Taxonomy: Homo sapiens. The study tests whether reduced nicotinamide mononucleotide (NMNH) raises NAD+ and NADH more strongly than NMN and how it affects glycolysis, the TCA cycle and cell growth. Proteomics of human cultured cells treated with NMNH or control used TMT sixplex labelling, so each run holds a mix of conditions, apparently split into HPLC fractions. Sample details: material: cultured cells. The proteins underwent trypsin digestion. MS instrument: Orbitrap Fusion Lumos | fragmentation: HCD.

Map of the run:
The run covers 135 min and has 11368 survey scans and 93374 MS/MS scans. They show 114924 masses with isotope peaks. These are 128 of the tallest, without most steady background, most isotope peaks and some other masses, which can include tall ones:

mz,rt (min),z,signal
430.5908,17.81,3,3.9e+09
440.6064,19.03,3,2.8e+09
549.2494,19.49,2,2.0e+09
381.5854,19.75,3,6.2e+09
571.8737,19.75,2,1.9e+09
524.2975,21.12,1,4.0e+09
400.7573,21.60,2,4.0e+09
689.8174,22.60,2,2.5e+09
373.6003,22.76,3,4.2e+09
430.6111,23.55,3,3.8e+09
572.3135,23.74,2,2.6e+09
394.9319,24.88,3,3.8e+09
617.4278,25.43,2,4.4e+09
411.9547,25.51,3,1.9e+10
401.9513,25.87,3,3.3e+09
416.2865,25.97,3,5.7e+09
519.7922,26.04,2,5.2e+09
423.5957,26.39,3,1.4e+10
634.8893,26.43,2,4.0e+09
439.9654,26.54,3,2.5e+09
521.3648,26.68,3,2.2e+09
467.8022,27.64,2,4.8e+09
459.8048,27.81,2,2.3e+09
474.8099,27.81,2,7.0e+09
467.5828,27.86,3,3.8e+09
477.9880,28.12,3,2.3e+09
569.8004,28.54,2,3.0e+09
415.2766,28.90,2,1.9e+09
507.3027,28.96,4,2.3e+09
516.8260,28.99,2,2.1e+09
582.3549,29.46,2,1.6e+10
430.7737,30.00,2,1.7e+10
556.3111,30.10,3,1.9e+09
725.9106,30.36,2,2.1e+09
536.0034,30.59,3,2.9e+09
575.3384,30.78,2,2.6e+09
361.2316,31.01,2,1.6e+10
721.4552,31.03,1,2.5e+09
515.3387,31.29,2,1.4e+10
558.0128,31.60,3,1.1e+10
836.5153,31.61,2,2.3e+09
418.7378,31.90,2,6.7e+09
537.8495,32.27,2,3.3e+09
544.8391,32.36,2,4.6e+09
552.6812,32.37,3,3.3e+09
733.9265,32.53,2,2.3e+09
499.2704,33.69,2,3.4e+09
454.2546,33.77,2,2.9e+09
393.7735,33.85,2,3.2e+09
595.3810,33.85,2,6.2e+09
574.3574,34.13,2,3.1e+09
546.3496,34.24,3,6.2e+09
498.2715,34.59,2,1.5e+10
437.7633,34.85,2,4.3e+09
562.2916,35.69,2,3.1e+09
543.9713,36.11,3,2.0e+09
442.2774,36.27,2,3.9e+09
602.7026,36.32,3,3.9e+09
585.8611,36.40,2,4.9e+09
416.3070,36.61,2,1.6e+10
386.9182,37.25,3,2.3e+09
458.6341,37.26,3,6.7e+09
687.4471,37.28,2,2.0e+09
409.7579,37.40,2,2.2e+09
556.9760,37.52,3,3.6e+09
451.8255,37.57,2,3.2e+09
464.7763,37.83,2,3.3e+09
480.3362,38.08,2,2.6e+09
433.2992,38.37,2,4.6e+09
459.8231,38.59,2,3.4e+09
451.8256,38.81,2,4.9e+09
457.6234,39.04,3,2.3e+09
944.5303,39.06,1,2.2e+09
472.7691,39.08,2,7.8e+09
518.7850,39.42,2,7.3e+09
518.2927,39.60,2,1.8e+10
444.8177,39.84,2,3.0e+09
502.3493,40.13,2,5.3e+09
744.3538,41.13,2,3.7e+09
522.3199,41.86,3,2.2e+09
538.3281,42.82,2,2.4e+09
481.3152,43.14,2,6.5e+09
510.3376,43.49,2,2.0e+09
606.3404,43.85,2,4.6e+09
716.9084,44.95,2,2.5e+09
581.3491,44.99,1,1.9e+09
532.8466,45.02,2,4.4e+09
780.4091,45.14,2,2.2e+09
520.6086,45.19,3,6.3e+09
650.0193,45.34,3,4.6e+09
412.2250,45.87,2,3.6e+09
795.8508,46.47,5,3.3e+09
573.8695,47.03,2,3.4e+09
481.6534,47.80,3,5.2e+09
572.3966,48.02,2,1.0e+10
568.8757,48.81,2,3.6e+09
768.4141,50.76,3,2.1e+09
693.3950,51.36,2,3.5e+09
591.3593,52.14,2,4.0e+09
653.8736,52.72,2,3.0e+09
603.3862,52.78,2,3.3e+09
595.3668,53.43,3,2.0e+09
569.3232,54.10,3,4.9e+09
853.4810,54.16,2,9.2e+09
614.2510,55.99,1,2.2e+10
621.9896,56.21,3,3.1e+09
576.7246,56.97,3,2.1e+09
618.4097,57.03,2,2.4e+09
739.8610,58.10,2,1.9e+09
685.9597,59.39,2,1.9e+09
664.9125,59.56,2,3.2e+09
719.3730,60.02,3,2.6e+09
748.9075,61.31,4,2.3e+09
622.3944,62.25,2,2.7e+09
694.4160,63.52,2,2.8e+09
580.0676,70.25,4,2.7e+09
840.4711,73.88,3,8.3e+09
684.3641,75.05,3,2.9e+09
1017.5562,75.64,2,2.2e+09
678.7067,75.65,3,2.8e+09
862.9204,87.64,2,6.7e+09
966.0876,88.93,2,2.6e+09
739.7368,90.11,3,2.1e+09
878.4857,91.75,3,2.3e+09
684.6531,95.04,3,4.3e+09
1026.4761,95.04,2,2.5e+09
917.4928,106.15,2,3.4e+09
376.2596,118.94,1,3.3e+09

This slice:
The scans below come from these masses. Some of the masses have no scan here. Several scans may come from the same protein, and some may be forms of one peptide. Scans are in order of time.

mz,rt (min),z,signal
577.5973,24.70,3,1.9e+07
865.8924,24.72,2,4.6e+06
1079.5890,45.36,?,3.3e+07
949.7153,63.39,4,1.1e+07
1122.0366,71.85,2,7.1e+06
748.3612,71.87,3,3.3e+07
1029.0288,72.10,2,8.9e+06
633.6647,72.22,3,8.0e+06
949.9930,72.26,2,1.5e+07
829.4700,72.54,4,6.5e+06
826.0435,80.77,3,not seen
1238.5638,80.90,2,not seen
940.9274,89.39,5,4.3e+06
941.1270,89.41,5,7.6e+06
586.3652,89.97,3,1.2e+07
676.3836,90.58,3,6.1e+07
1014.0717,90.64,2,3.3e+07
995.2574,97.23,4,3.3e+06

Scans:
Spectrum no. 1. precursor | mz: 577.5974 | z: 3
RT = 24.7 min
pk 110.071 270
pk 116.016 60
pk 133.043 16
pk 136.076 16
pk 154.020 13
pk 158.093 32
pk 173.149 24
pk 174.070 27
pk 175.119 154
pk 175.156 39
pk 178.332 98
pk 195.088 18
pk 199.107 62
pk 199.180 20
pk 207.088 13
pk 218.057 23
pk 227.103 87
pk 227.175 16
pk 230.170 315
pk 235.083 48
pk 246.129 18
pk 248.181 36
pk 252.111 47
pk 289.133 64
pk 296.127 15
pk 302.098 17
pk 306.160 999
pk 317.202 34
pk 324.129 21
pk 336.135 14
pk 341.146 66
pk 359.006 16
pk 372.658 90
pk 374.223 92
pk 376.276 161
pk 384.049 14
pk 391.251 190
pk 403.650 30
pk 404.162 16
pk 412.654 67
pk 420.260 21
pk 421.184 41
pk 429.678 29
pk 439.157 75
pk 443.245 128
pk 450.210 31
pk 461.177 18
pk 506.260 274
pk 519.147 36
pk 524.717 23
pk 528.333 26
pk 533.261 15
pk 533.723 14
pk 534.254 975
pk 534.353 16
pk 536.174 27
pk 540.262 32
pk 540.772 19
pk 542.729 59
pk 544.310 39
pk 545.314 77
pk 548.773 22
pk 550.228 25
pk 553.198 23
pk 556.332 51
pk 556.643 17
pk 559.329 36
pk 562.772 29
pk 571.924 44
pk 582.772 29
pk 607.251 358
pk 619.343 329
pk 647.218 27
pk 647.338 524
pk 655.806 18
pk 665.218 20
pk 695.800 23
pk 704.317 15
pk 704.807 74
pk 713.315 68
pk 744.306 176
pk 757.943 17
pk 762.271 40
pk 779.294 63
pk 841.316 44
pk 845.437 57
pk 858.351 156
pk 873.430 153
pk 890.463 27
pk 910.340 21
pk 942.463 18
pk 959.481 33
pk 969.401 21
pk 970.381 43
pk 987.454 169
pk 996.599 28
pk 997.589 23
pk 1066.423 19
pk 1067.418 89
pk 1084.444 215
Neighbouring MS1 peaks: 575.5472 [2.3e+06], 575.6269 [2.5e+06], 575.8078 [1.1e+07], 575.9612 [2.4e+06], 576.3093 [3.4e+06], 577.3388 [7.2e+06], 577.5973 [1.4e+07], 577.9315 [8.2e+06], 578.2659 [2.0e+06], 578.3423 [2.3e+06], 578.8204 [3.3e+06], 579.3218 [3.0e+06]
Possible peptides:
- (+229.16)-SGC(+57.02)IPENHGEDMR, probability 0.99
Ion assignments:
110.071  immonium H
133.043  immonium C(cam)
158.093  y1-NH3+
175.119  y1+
195.088  internal HG
199.107  internal PE-CO
218.057  internal GC(+57.02)
227.103  internal PE
230.170  whole tag
252.111  internal NH
289.133  y2-NH3+
302.098  internal GED
306.160  y2+
317.202  b1+
324.129  internal HGE
341.146  internal PEN
372.658  y6++
374.223  b2+
404.162  y3-NH3+
421.184  y3+
429.678  y7++
439.157  internal HGED
506.260  a3+
533.723  y9-H2O++
534.254  b3+
542.729  y9++
550.228  y4+
562.772  b8++
571.924  precursor-NH3+++
582.772  b9-NH3++
607.251  y5+
619.343  a4+
647.338  b4+
655.806  b10++
704.317  b11-H2O++
704.807  b11-NH3++
713.315  b11++
744.306  y6+
841.316  y7-NH3+
845.437  a6+
858.351  y7+
873.430  b6+
1067.418  y9-NH3+
1084.444  y9+

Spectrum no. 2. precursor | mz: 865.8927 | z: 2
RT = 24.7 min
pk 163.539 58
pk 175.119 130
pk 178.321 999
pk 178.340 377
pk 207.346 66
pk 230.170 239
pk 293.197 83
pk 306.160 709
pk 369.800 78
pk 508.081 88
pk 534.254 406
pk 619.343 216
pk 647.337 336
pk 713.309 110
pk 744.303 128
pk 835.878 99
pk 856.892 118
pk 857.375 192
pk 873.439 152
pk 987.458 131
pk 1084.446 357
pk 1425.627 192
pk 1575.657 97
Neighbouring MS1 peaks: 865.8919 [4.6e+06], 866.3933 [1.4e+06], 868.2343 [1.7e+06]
The same neutral mass as scan 1, at another charge and at about the same time. Shared peaks include that scan's b3+, b4+, b6+, b11++, y1+, y2+, y6+ and y9+.
Possible peptides:
- (+229.16)-SGC(+57.02)IPENHGEDMR, probability 0.99
Ion assignments:
175.119  y1+
230.170  whole tag
306.160  y2+
534.254  b3+
619.343  a4+
647.337  b4+
713.309  b11++
744.303  y6+
856.892  precursor-H2O++
857.375  precursor-NH3++
873.439  b6+
1084.446  y9+
1425.627  b11+

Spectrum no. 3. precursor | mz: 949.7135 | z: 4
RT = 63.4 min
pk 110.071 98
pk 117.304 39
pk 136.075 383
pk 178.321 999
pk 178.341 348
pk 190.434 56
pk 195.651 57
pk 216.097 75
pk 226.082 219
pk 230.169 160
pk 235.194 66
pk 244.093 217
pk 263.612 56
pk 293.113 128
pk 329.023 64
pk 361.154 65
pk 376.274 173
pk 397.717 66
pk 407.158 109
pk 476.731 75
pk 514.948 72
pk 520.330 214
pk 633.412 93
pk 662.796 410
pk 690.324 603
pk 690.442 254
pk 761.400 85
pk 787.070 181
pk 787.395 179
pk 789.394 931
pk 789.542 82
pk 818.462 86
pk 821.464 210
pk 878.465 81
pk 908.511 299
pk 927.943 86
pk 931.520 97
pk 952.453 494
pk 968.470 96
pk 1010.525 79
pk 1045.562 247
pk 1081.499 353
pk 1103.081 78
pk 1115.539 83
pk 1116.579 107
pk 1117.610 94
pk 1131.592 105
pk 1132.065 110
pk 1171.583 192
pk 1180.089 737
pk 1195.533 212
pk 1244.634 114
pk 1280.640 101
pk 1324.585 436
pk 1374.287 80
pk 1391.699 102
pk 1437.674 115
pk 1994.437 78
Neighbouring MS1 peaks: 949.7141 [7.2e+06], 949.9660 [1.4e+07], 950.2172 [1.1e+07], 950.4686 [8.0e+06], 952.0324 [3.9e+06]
Possible peptides:
- (+229.16)-SGNSDVYENEIPGGQYTNLHFQAHSMGLGSK(+229.16), probability 0.99
Ion assignments:
110.071  immonium H
136.075  immonium Y
216.097  internal TN
226.082  internal EN-H2O
230.169  whole tag
244.093  internal EN
293.113  internal YE
376.274  y1+
407.158  internal YEN
520.330  y3+
633.412  y4+
690.324  b5+
690.442  y5+
761.400  a6+
787.070  y20+++
789.394  b6+
821.464  y6+
878.465  y14++
908.511  y7+
952.453  b7+
1010.525  y16++
1045.562  y8+
1081.499  b8+
1171.583  y20-NH3++
1180.089  y20++
1195.533  b9+
1324.585  b10+
1437.674  b11+

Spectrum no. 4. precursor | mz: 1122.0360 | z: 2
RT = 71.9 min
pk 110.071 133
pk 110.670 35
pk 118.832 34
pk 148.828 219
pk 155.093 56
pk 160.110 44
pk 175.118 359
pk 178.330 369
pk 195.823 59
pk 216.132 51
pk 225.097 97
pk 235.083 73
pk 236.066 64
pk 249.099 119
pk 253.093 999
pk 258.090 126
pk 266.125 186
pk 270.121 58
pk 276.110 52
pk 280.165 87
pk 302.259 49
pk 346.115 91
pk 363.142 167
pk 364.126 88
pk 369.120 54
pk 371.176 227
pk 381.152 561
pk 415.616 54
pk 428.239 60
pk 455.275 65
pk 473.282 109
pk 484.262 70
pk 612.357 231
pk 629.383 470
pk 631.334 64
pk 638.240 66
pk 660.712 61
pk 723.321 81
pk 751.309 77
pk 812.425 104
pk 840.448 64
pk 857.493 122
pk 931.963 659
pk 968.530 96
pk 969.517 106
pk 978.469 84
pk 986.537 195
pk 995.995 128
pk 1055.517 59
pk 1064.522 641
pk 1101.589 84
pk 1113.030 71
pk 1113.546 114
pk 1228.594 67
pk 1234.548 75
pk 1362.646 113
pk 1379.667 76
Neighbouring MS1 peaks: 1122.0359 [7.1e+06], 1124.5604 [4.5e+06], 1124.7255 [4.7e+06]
Possible peptides:
- DHQPC(+57.02)IIFMDEIDAIGGRR, probability 0.99
Ion assignments:
110.071  immonium H
175.118  y1+
225.097  a2+
235.083  b2-H2O+
253.093  b2+
258.090  internal PC(+57.02)
266.125  internal HQ
363.142  b3-H2O+
364.126  b3-NH3+
371.176  internal PC(+57.02)I
381.152  b3+
428.239  y4-NH3+
612.357  y6-NH3+
629.383  y6+
638.240  b5+
857.493  y8+
931.963  y16++
968.530  y9-H2O+
969.517  y9-NH3+
986.537  y9+
995.995  y17++
1055.517  y18-H2O++
1064.522  y18++
1113.030  precursor-H2O++
1362.646  y12-NH3+
1379.667  y12+

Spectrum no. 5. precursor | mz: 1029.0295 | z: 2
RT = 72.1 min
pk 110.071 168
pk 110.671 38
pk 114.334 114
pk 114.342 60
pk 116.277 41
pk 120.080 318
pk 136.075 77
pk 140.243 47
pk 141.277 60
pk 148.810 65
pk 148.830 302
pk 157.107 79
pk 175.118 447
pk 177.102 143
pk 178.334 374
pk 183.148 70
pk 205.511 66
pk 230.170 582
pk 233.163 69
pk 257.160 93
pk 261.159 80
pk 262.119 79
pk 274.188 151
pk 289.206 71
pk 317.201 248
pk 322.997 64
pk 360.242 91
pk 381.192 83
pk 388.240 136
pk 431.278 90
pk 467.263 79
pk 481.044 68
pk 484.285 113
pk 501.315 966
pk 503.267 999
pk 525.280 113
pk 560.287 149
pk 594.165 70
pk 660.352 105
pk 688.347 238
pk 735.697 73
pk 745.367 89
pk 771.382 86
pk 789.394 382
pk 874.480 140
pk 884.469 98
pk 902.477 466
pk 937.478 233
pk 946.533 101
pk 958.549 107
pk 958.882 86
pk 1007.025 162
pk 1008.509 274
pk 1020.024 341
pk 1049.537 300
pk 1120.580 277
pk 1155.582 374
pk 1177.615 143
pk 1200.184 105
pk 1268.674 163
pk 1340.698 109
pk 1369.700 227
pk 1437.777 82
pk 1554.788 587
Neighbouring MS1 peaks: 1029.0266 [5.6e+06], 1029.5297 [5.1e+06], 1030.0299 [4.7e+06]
Possible peptides:
- (+229.16)-SADGQTLFAGYTDNLVR, probability 0.99
Ion assignments:
120.080  immonium F
136.075  immonium Y
157.107  y1-H2O+
175.118  y1+
230.170  whole tag
233.163  internal LF-CO
257.160  y2-NH3+
261.159  internal LF
274.188  y2+
289.206  a1+
317.201  b1+
360.242  a2+
388.240  b2+
484.285  y4-NH3+
501.315  y4+
503.267  b3+
560.287  b4+
660.352  a5+
688.347  b5+
771.382  b6-H2O+
789.394  b6+
874.480  a7+
884.469  b7-H2O+
902.477  b7+
937.478  y8+
1008.509  y9+
1020.024  precursor-H2O++
1049.537  b8+
1120.580  b9+
1155.582  y10+
1177.615  b10+
1268.674  y11+
1369.700  y12+
1554.788  y14+

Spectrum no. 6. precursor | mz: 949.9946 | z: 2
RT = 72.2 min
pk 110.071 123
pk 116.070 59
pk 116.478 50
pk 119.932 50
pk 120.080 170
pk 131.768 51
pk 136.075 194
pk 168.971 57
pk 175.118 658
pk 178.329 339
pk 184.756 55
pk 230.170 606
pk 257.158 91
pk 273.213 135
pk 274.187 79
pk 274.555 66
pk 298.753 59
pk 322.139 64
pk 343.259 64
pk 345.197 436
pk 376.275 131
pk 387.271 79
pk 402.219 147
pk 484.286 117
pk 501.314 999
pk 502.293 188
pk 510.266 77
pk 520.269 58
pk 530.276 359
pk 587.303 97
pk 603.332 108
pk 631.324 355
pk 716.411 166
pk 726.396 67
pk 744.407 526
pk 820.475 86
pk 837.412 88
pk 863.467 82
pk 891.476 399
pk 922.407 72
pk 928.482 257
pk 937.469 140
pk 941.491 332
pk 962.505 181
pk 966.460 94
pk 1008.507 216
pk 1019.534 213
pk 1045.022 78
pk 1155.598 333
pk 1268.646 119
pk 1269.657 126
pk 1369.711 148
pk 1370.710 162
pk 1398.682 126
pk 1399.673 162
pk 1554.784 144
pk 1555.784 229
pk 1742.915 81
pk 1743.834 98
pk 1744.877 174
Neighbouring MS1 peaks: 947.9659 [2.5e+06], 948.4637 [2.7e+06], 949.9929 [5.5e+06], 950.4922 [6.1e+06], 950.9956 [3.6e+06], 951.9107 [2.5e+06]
Against scan 5, the neutral mass is about 158.07 Da lighter. Recurring here: scan 5's y1+, y2+, y4+, y8+, y9+, y12+ and y14+. Moved by the same mass: that scan's b3+ to 345.197 (b1+ here), b4+ to 402.219 (b2+ here), b5+ to 530.276 (b3+ here), b6+ to 631.324 (b4+ here), b7+ to 744.407 (b5+ here).
Possible peptides:
- (+229.16)-DGQTLFAGYTDNLVR, probability 0.99
Ion assignments:
120.080  immonium F
136.075  immonium Y
175.118  y1+
230.170  whole tag
257.158  y2-NH3+
274.187  y2+
322.139  internal GYT
345.197  b1+
387.271  y3+
402.219  b2+
484.286  y4-NH3+
501.314  y4+
530.276  b3+
603.332  a4+
631.324  b4+
716.411  a5+
726.396  b5-H2O+
744.407  b5+
891.476  b6+
937.469  y8+
962.505  b7+
1008.507  y9+
1019.534  b8+
1369.711  y12+
1370.710  y12+ isotope
1398.682  b11+
1554.784  y14+
1555.784  y14+ isotope

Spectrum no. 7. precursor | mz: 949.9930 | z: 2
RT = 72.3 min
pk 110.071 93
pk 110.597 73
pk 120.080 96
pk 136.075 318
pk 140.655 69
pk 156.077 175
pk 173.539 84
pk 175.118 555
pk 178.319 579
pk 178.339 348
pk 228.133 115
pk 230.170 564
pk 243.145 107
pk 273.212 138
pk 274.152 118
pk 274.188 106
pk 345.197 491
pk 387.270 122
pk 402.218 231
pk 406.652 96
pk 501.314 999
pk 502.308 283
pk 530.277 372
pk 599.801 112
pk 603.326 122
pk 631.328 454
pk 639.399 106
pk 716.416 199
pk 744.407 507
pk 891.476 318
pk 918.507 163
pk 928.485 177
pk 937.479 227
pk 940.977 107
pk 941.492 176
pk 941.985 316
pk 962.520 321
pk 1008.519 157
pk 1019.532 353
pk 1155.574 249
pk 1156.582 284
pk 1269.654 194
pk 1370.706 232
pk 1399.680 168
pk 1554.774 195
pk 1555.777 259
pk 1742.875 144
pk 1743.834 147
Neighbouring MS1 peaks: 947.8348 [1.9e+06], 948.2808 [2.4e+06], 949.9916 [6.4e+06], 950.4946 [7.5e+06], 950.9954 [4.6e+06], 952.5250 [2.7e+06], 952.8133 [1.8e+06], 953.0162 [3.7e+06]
The same precursor as scan 6 and at about the same time. The peaks in common include scan 6's b8+, y1+, y2+, y3+, y4+, y8+, y9+ and y14+.
Possible peptides:
- (+229.16)-DGQTLFAGYTDNLVR, probability 0.99
Ion assignments:
120.080  immonium F
136.075  immonium Y
175.118  y1+
228.133  internal NL
230.170  whole tag
274.188  y2+
345.197  b1+
387.270  y3+
402.218  b2+
501.314  y4+
530.277  b3+
603.326  a4+
631.328  b4+
716.416  a5+
744.407  b5+
891.476  b6+
937.479  y8+
940.977  precursor-H2O++
941.492  precursor-NH3++
941.985  precursor-NH3++ isotope
962.520  b7+
1008.519  y9+
1019.532  b8+
1155.574  y10+
1156.582  y10+ isotope
1554.774  y14+
1555.777  y14+ isotope

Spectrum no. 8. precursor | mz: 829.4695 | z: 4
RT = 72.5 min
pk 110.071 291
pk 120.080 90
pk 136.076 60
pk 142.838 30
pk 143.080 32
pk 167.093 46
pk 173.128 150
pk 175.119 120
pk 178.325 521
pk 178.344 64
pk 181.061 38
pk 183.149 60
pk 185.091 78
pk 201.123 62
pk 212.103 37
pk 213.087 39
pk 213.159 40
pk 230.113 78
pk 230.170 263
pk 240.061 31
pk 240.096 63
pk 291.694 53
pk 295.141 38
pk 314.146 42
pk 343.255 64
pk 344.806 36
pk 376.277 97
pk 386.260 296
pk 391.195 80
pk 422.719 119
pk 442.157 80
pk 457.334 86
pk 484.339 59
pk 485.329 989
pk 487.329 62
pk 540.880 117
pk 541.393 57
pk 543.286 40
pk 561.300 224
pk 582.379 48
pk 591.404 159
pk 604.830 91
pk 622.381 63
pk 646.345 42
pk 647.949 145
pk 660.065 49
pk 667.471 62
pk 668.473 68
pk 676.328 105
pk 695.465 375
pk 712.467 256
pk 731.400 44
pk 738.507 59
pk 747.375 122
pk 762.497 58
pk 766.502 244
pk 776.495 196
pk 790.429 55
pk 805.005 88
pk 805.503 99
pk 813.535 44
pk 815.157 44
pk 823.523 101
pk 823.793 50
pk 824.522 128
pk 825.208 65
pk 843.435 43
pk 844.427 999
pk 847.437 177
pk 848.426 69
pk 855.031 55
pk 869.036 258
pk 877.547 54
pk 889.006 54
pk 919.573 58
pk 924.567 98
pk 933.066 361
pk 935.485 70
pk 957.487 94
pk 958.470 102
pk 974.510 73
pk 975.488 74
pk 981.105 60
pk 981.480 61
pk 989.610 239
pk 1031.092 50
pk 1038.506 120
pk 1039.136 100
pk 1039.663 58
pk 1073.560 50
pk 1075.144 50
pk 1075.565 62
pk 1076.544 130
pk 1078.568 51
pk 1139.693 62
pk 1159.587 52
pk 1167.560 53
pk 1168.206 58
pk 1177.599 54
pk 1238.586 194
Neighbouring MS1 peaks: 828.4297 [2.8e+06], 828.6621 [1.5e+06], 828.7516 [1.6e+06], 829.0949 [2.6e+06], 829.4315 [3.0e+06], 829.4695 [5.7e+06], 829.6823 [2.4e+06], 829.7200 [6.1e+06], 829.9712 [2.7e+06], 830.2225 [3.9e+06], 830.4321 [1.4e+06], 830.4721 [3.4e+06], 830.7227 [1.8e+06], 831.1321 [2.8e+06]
Possible peptides:
- (+229.16)-LGPLK(+229.16)LTLEQGQQLVAEGHPGASQASAR, probability 0.99
Ion assignments:
110.071  immonium H
175.119  y1+
212.103  internal ASA-H2O
230.113  internal ASA
230.170  whole tag
314.146  internal QGQ
343.255  b1+
422.719  y9++
484.339  b5++
540.880  b6++
591.404  b7++
647.949  b8++
712.467  b9++
747.375  y8+
776.495  b10++
805.005  b11++
805.503  b11++ isotope
825.208  precursor-NH3++++
844.427  y9+
869.036  b12++
933.066  b13++
981.105  b14-NH3++
981.480  y10+
989.610  b14++
1038.506  y11+
1039.136  b15++
1167.560  y12+
1238.586  y13+

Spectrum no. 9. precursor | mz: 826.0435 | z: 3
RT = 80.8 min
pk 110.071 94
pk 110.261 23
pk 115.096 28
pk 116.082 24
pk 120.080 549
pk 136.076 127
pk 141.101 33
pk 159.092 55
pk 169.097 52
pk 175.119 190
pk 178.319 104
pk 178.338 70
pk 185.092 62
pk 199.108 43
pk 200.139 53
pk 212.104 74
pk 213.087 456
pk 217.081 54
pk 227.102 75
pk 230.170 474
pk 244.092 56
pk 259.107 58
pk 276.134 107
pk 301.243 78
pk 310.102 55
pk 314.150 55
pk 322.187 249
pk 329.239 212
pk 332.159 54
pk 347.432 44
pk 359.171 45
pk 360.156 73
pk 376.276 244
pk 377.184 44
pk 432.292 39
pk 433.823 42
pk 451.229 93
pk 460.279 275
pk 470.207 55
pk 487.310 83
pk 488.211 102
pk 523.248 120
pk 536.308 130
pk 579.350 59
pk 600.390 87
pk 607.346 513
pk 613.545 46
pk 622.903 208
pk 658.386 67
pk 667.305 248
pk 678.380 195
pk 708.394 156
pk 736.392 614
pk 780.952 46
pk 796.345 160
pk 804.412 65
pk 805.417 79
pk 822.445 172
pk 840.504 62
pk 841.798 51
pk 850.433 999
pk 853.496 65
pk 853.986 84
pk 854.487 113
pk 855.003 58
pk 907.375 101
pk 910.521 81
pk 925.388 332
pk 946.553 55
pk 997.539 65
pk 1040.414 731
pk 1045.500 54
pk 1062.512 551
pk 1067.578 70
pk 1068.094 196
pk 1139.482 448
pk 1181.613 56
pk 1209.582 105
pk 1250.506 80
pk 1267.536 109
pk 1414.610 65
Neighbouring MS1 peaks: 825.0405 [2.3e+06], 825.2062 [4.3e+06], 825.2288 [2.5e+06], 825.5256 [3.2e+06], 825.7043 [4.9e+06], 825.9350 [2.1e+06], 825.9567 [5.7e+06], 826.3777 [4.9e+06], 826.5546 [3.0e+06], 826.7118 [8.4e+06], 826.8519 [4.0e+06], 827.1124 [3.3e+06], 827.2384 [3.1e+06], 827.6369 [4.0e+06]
Possible peptides:
- (+229.16)-VMFENPDFQVDEESEEFR, probability 0.99
Ion assignments:
120.080  immonium F
175.119  y1+
185.092  internal PD-CO
212.104  internal NP
213.087  internal PD
217.081  internal ES
230.170  whole tag
244.092  internal EN
276.134  internal FQ
301.243  a1+
322.187  y2+
329.239  b1+
360.156  internal PDF
451.229  y3+
460.279  b2+
488.211  internal FENP
579.350  a3+
607.346  b3+
667.305  y5+
708.394  a4+
736.392  b4+
796.345  y6+
850.433  b5+
907.375  y7-H2O+
925.388  y7+
1040.414  y8+
1062.512  b7+
1139.482  y9+
1209.582  b8+
1250.506  y10-NH3+
1267.536  y10+
1414.610  y11+

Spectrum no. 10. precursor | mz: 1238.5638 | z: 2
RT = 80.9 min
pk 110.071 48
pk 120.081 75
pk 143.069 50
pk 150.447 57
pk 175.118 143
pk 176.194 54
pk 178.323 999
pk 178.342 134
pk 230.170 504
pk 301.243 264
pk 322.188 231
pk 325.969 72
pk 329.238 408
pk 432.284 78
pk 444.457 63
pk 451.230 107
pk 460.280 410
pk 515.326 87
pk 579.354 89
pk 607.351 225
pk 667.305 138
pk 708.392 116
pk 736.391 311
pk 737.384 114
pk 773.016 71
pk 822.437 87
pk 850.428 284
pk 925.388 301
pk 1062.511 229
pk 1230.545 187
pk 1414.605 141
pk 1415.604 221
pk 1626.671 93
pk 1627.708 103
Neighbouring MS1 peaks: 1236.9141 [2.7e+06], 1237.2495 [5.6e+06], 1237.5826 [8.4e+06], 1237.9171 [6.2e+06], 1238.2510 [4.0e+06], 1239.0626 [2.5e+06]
The same neutral mass as scan 9, at another charge and at about the same time. The peaks in common include scan 9's b5+, b7+, y1+, y2+, y3+, y5+, y7+ and y11+.
Possible peptides:
- (+229.16)-VMFENPDFQVDEESEEFR, probability 0.99
Ion assignments:
120.081  immonium F
175.118  y1+
230.170  whole tag
301.243  a1+
322.188  y2+
329.238  b1+
432.284  a2+
451.230  y3+
460.280  b2+
579.354  a3+
607.351  b3+
667.305  y5+
708.392  a4+
736.391  b4+
822.437  a5+
850.428  b5+
925.388  y7+
1062.511  b7+
1414.605  y11+
1415.604  y11+ isotope
1626.671  y13+

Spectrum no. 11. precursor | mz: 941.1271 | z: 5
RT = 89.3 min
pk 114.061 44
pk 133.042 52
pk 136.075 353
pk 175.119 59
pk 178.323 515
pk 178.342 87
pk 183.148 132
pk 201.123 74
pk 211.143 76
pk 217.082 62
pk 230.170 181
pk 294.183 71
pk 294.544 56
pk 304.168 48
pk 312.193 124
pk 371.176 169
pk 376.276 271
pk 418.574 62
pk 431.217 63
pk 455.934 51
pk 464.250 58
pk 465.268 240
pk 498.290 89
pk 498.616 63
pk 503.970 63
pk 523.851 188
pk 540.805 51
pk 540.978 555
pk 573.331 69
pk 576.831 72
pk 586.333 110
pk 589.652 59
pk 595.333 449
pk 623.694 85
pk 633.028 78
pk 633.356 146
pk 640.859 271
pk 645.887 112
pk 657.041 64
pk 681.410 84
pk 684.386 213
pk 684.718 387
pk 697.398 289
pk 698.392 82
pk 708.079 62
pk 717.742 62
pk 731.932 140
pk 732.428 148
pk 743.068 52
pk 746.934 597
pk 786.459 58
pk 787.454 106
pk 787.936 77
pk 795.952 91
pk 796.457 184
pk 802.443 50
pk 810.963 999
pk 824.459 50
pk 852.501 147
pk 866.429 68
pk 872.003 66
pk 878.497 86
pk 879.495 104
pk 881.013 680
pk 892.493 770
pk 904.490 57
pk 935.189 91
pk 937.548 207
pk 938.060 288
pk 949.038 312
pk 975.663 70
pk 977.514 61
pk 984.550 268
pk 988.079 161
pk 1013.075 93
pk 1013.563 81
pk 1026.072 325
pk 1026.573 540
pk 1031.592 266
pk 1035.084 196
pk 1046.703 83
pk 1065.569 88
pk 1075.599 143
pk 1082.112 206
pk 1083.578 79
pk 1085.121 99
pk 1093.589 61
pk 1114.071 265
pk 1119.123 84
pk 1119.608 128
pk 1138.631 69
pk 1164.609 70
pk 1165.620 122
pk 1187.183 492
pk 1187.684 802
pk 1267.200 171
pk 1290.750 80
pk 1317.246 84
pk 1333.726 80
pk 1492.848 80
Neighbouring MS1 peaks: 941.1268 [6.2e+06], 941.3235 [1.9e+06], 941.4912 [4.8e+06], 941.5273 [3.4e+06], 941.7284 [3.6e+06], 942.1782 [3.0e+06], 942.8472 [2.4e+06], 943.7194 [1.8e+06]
Possible peptides:
- (+229.16)-AYRPGQHIQLVQYLATVC(+57.02)PLTSTLGLQTAEDAK(+229.16)LEK(+229.16) isolated at M+1, probability 0.99
Ion assignments:
133.042  immonium C(cam)
136.075  immonium Y
183.148  internal PL-CO
201.123  internal TV
211.143  internal PL
230.170  whole tag
294.183  internal PLT-H2O
312.193  internal PLT
371.176  internal C(+57.02)PL
376.276  y1+
465.268  b10+++
498.290  b11+++
523.851  y5++
540.978  b12+++
576.831  b8++
595.333  b13+++
633.028  b14+++
640.859  b9++
645.887  y7++
681.410  y8++
697.398  b10++
731.932  y9++
732.428  y9++ isotope
746.934  b11++
787.454  y10-NH3++
795.952  y10++
796.457  y10++ isotope
802.443  b12-NH3++
810.963  b12++
852.501  y11++
872.003  y12-H2O++
881.013  y12++
892.493  b13++
937.548  y13++
949.038  b14++
975.663  y4+
984.550  b15++
988.079  y14++
1026.072  b16-H2O++
1026.573  b16-NH3++
1031.592  y15++
1035.084  b16++
1046.703  y5+
1075.599  b17-H2O++
1082.112  y16++
1164.609  b18++
1187.183  y18++
1187.684  y18++ isotope
1267.200  y19++
1290.750  y7+
1492.848  b11+

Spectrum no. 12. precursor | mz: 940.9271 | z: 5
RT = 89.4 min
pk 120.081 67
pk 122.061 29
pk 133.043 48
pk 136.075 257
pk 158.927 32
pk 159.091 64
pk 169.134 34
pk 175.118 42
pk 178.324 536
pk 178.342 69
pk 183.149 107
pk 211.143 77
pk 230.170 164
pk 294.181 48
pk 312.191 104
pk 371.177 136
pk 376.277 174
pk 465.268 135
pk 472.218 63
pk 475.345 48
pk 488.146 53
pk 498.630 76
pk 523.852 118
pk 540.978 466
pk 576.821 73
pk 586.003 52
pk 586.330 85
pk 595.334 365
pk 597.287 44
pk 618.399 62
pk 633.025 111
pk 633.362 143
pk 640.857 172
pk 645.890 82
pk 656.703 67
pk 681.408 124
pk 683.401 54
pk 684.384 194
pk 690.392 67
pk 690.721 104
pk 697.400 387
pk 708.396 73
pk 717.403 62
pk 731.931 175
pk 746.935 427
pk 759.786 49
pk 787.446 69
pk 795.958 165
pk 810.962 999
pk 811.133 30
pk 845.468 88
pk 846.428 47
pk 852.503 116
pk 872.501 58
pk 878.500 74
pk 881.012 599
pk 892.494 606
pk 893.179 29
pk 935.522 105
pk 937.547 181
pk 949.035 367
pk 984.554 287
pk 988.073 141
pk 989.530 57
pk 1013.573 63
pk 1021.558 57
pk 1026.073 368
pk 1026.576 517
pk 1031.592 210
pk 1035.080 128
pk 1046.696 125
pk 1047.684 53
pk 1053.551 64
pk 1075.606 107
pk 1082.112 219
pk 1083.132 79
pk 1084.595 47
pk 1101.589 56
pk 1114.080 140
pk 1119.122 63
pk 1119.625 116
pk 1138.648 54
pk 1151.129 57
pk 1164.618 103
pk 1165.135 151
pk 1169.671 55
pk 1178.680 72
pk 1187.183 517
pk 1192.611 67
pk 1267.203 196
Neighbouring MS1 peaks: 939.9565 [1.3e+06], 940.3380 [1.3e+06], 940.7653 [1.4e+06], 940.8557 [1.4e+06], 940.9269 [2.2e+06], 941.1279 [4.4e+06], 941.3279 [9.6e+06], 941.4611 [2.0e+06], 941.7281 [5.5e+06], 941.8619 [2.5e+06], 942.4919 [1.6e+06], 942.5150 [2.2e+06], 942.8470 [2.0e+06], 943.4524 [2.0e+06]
Possible peptides:
- (+229.16)-AYRPGQHIQLVQYLATVC(+57.02)PLTSTLGLQTAEDAK(+229.16)LEK(+229.16), probability 0.99
Ion assignments:
133.043  immonium C(cam)
136.075  immonium Y
183.149  internal PL-CO
211.143  internal PL
230.170  whole tag
294.181  internal PLT-H2O
312.191  internal PLT
371.177  internal C(+57.02)PL
376.277  y1+
465.268  b10+++
523.852  y5++
540.978  b12+++
576.821  b8++
595.334  b13+++
618.399  y3+
633.025  b14+++
633.362  b14+++ isotope
640.857  b9++
645.890  y7++
656.703  b15+++
681.408  y8++
690.392  b16+++
690.721  b16+++ isotope
697.400  b10++
731.931  y9++
746.935  b11++
787.446  y10-NH3++
795.958  y10++
810.962  b12++
852.503  y11++
872.501  y12-NH3++
881.012  y12++
892.494  b13++
935.522  y22+++
937.547  y13++
949.035  b14++
984.554  b15++
988.073  y14++
1021.558  b7-H2O+
1026.073  b16-H2O++
1026.576  b16-NH3++
1031.592  y15++
1035.080  b16++
1046.696  y5+
1075.606  b17-H2O++
1082.112  y16++
1138.648  y17++
1164.618  b18++
1178.680  y18-NH3++
1187.183  y18++
1267.203  y19++

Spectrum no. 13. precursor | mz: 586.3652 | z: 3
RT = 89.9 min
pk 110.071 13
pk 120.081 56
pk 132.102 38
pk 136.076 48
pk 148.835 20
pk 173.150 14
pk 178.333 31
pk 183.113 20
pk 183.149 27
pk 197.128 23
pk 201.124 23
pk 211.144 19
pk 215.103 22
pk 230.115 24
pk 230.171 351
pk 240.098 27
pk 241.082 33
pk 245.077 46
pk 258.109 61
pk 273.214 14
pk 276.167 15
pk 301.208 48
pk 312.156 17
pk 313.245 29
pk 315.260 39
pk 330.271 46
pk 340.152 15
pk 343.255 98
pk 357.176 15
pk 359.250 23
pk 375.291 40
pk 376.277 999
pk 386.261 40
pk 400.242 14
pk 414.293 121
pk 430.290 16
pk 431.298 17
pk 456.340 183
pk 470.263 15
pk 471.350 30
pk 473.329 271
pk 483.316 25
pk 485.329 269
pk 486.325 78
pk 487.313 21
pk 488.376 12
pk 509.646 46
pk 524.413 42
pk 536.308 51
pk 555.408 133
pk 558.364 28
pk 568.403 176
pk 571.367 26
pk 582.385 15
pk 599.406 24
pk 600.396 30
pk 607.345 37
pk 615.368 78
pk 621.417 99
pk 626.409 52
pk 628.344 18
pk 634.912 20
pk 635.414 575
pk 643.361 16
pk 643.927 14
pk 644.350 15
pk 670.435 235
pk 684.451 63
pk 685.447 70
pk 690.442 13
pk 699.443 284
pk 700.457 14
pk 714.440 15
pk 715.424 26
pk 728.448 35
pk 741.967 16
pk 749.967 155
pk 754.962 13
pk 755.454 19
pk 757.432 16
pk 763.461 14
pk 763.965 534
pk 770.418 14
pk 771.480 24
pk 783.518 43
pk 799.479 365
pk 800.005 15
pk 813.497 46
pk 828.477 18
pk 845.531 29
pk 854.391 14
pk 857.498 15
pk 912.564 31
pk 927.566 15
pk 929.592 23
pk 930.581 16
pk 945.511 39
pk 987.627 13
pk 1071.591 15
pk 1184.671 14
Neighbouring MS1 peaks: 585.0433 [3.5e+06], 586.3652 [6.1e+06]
Possible peptides:
- (+229.16)-IIVDELK(+229.16)QEVI, probability 0.99
Ion assignments:
132.102  y1+
230.171  whole tag
315.260  a1+
343.255  b1+
357.176  internal QEV
456.340  b2+
470.263  y4-H2O+
555.408  b3+
582.385  internal ELK(+229.16)-H2O
599.406  internal LK(+229.16)Q
600.396  internal ELK(+229.16)
615.368  internal K(+229.16)QE
626.409  b7-H2O++
635.414  b7++
670.435  b4+
690.442  b8-H2O++
699.443  b8++
714.440  internal K(+229.16)QEV
715.424  internal DELK(+229.16)
728.448  internal ELK(+229.16)Q
754.962  b9-H2O++
755.454  b9-NH3++
763.965  b9++
771.480  a5+
799.479  b5+
813.497  b10++
845.531  y5+
912.564  b6+
1184.671  y8-H2O+

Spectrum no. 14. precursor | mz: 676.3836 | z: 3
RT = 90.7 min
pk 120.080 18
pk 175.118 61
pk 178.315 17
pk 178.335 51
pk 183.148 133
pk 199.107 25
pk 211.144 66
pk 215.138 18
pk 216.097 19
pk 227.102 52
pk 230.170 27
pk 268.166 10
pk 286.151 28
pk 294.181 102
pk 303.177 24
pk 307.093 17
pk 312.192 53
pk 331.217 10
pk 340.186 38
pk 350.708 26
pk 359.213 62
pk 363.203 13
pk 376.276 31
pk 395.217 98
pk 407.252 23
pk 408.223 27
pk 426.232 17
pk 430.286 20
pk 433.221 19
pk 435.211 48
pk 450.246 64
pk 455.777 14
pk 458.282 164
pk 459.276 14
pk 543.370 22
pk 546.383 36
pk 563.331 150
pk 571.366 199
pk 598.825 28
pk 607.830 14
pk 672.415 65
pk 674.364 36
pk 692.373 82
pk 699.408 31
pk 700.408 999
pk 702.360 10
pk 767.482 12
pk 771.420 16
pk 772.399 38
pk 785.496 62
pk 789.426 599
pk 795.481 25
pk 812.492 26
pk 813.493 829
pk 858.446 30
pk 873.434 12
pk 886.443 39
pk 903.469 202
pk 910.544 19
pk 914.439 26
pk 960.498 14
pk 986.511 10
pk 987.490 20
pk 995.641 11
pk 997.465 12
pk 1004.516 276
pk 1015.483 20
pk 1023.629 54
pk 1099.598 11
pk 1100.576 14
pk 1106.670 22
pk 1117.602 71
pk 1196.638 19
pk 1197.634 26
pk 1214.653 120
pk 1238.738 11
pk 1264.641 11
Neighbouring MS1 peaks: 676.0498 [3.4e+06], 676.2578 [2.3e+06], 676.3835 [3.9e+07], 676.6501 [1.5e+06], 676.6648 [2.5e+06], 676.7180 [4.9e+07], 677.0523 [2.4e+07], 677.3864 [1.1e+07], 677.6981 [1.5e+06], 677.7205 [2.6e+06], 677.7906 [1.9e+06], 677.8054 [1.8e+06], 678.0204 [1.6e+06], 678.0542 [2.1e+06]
Possible peptides:
- (+229.16)-EVIELPLTNPELFQR, probability 0.99
Ion assignments:
120.080  immonium F
175.118  y1+
183.148  internal LP-CO
199.107  internal PE-CO
211.144  internal LP
215.138  internal LT
216.097  internal TN
227.102  internal PE
230.170  whole tag
286.151  y2-NH3+
294.181  internal PLT-H2O
303.177  y2+
312.192  internal PLT
331.217  a1+
340.186  internal ELP
359.213  b1+
395.217  y6++
426.232  internal PLTN
430.286  a2+
433.221  y3-NH3+
450.246  y3+
458.282  b2+
543.370  a3+
563.331  y4+
571.366  b3+
598.825  y10-H2O++
607.830  y10++
672.415  a4+
674.364  y5-H2O+
692.373  y5+
700.408  b4+
771.420  y6-H2O+
772.399  y6-NH3+
785.496  a5+
789.426  y6+
795.481  b5-H2O+
813.493  b5+
886.443  y7-NH3+
903.469  y7+
910.544  b6+
986.511  y8-H2O+
987.490  y8-NH3+
1004.516  y8+
1023.629  b7+
1099.598  y9-H2O+
1100.576  y9-NH3+
1106.670  b8-H2O+
1117.602  y9+
1196.638  y10-H2O+
1197.634  y10-NH3+
1214.653  y10+

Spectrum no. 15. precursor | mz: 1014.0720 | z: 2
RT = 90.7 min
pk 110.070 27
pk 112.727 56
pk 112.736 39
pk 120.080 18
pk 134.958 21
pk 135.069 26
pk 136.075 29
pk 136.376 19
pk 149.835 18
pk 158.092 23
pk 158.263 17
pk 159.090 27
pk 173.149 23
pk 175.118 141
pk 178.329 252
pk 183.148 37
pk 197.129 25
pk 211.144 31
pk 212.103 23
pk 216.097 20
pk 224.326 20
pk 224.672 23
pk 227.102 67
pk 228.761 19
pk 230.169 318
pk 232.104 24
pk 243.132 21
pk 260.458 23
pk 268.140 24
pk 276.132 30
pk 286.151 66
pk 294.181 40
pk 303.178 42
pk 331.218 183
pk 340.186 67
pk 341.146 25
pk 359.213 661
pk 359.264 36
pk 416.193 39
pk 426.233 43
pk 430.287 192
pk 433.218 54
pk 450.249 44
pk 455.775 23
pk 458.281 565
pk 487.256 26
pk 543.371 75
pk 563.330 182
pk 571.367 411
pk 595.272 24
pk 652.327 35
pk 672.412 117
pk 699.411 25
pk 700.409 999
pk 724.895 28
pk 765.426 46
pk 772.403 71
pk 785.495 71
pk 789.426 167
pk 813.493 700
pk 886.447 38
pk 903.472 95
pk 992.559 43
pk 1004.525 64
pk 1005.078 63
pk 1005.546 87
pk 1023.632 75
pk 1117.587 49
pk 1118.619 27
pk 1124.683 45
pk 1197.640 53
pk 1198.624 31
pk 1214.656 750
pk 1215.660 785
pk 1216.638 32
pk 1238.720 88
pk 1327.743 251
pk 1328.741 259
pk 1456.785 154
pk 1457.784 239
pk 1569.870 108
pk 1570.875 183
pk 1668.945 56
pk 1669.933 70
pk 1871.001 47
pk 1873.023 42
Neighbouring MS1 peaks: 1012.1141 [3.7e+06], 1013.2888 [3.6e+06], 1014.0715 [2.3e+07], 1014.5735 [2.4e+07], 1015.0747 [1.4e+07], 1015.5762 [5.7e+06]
The same neutral mass as scan 14, in a different charge state and at about the same time. Shared peaks include that scan's y1+, y2+, y3+, y4+, y6+, y7+, y8+ and y10+.
Possible peptides:
- (+229.16)-EVIELPLTNPELFQR, probability 0.99
Ion assignments:
120.080  immonium F
158.092  y1-NH3+
175.118  y1+
183.148  internal LP-CO
211.144  internal LP
212.103  internal NP
216.097  internal TN
227.102  internal PE
230.169  whole tag
243.132  internal IE
276.132  internal FQ
286.151  y2-NH3+
303.178  y2+
331.218  a1+
340.186  internal ELP
341.146  internal NPE
359.213  b1+
426.233  internal PLTN
430.287  a2+
433.218  y3-NH3+
450.249  y3+
458.281  b2+
487.256  internal PELF
543.371  a3+
563.330  y4+
571.367  b3+
652.327  internal PLTNPE
672.412  a4+
700.409  b4+
772.403  y6-NH3+
785.495  a5+
789.426  y6+
813.493  b5+
886.447  y7-NH3+
903.472  y7+
1004.525  y8+
1005.078  precursor-H2O++
1023.632  b7+
1124.683  b8+
1197.640  y10-NH3+
1214.656  y10+
1215.660  y10+ isotope
1238.720  b9+
1327.743  y11+
1328.741  y11+ isotope
1456.785  y12+
1457.784  y12+ isotope
1569.870  y13+
1570.875  y13+ isotope
1668.945  y14+

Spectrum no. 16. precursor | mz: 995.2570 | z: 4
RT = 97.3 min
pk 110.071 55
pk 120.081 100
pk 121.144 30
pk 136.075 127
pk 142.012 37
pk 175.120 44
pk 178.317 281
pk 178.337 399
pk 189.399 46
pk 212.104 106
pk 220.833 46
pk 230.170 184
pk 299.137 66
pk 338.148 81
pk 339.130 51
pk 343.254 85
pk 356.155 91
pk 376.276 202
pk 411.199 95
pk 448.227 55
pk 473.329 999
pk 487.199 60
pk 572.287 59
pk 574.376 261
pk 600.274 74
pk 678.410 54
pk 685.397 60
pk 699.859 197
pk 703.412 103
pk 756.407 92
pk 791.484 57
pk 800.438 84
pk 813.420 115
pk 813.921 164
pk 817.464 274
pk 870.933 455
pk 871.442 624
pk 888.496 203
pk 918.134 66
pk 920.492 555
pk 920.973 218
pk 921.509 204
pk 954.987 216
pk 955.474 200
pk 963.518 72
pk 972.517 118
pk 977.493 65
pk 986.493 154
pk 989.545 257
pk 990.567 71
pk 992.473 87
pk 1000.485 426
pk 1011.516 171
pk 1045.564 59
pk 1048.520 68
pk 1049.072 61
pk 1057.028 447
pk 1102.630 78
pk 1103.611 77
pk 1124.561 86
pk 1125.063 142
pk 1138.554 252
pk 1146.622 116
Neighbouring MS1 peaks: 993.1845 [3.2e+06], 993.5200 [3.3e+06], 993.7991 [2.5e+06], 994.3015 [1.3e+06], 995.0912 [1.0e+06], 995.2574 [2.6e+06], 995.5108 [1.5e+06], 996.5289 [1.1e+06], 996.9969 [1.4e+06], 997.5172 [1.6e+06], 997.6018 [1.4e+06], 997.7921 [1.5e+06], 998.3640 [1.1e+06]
Possible peptides:
- (+229.16)-IFTSLEPEHDLNDVC(+57.02)LYPNSGMLLTANETPK(+229.16) isolated at M+1, probability 0.98
Ion assignments:
110.071  immonium H
120.081  immonium F
136.075  immonium Y
212.104  internal PN
230.170  whole tag
299.137  internal PNS
343.254  b1+
356.155  internal PNSG
376.276  y1+
473.329  y2+
487.199  internal PNSGM
574.376  y3+
699.859  b10++
703.412  y4+
756.407  b11++
791.484  b5+
800.438  y5-NH3+
813.420  b12++
813.921  b12++ isotope
817.464  y5+
870.933  b13++
871.442  b13++ isotope
888.496  y6+
972.517  y7-NH3+
989.545  y7+
1000.485  b15++
1048.520  b16-NH3++
1057.028  b16++
1102.630  y8+
1138.554  b17++
1146.622  b8+

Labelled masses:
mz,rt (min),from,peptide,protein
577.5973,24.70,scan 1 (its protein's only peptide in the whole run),(+229.16)-SGC(+57.02)IPENHGEDMR,PUS1 (rests on one peptide)
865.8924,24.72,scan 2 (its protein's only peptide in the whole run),(+229.16)-SGC(+57.02)IPENHGEDMR,PUS1 (rests on one peptide)
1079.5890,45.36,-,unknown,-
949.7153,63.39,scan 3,(+229.16)-SGNSDVYENEIPGGQYTNLHFQAHSMGLGSK(+229.16),PC
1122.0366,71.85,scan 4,DHQPC(+57.02)IIFMDEIDAIGGRR,PSMC6
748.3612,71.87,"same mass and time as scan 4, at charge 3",DHQPC(+57.02)IIFMDEIDAIGGRR,PSMC6
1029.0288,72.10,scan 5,(+229.16)-SADGQTLFAGYTDNLVR,RACK1
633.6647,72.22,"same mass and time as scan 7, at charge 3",(+229.16)-DGQTLFAGYTDNLVR,RACK1
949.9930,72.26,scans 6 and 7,(+229.16)-DGQTLFAGYTDNLVR,RACK1
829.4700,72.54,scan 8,(+229.16)-LGPLK(+229.16)LTLEQGQQLVAEGHPGASQASAR,SPTBN2
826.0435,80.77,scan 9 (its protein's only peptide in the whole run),(+229.16)-VMFENPDFQVDEESEEFR,NOL10 (rests on one peptide)
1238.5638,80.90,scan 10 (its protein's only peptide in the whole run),(+229.16)-VMFENPDFQVDEESEEFR,NOL10 (rests on one peptide)
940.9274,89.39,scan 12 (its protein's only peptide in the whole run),(+229.16)-AYRPGQHIQLVQYLATVC(+57.02)PLTSTLGLQTAEDAK(+229.16)LEK(+229.16),CEP97 (rests on one peptide)
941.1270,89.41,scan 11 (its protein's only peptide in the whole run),(+229.16)-AYRPGQHIQLVQYLATVC(+57.02)PLTSTLGLQTAEDAK(+229.16)LEK(+229.16) isolated at M+1,CEP97 (rests on one peptide)
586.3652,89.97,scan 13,(+229.16)-IIVDELK(+229.16)QEVI,RACK1
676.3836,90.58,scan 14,(+229.16)-EVIELPLTNPELFQR,PSMC6
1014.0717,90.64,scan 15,(+229.16)-EVIELPLTNPELFQR,PSMC6
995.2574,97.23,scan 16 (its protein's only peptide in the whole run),(+229.16)-IFTSLEPEHDLNDVC(+57.02)LYPNSGMLLTANETPK(+229.16) isolated at M+1,NOL10 (rests on one peptide)

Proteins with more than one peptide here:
- Scans 4, 14 and 15: 2 peptides of 26S proteasome regulatory subunit 10B (PSMC6, P62333). These scans cover residues 147-161 and 224-242 of its 389 residues.
- Scans 5, 6, 7 and 13: 3 peptides of Small ribosomal subunit protein RACK1 (RACK1, P63244). These scans cover residues 265-275 and 292-308 of its 317 residues.
- Scans 9, 10 and 16: 2 peptides of Nucleolar protein 10 (NOL10, Q9BSC4). These scans cover residues 305-335 and 487-504 of its 688 residues.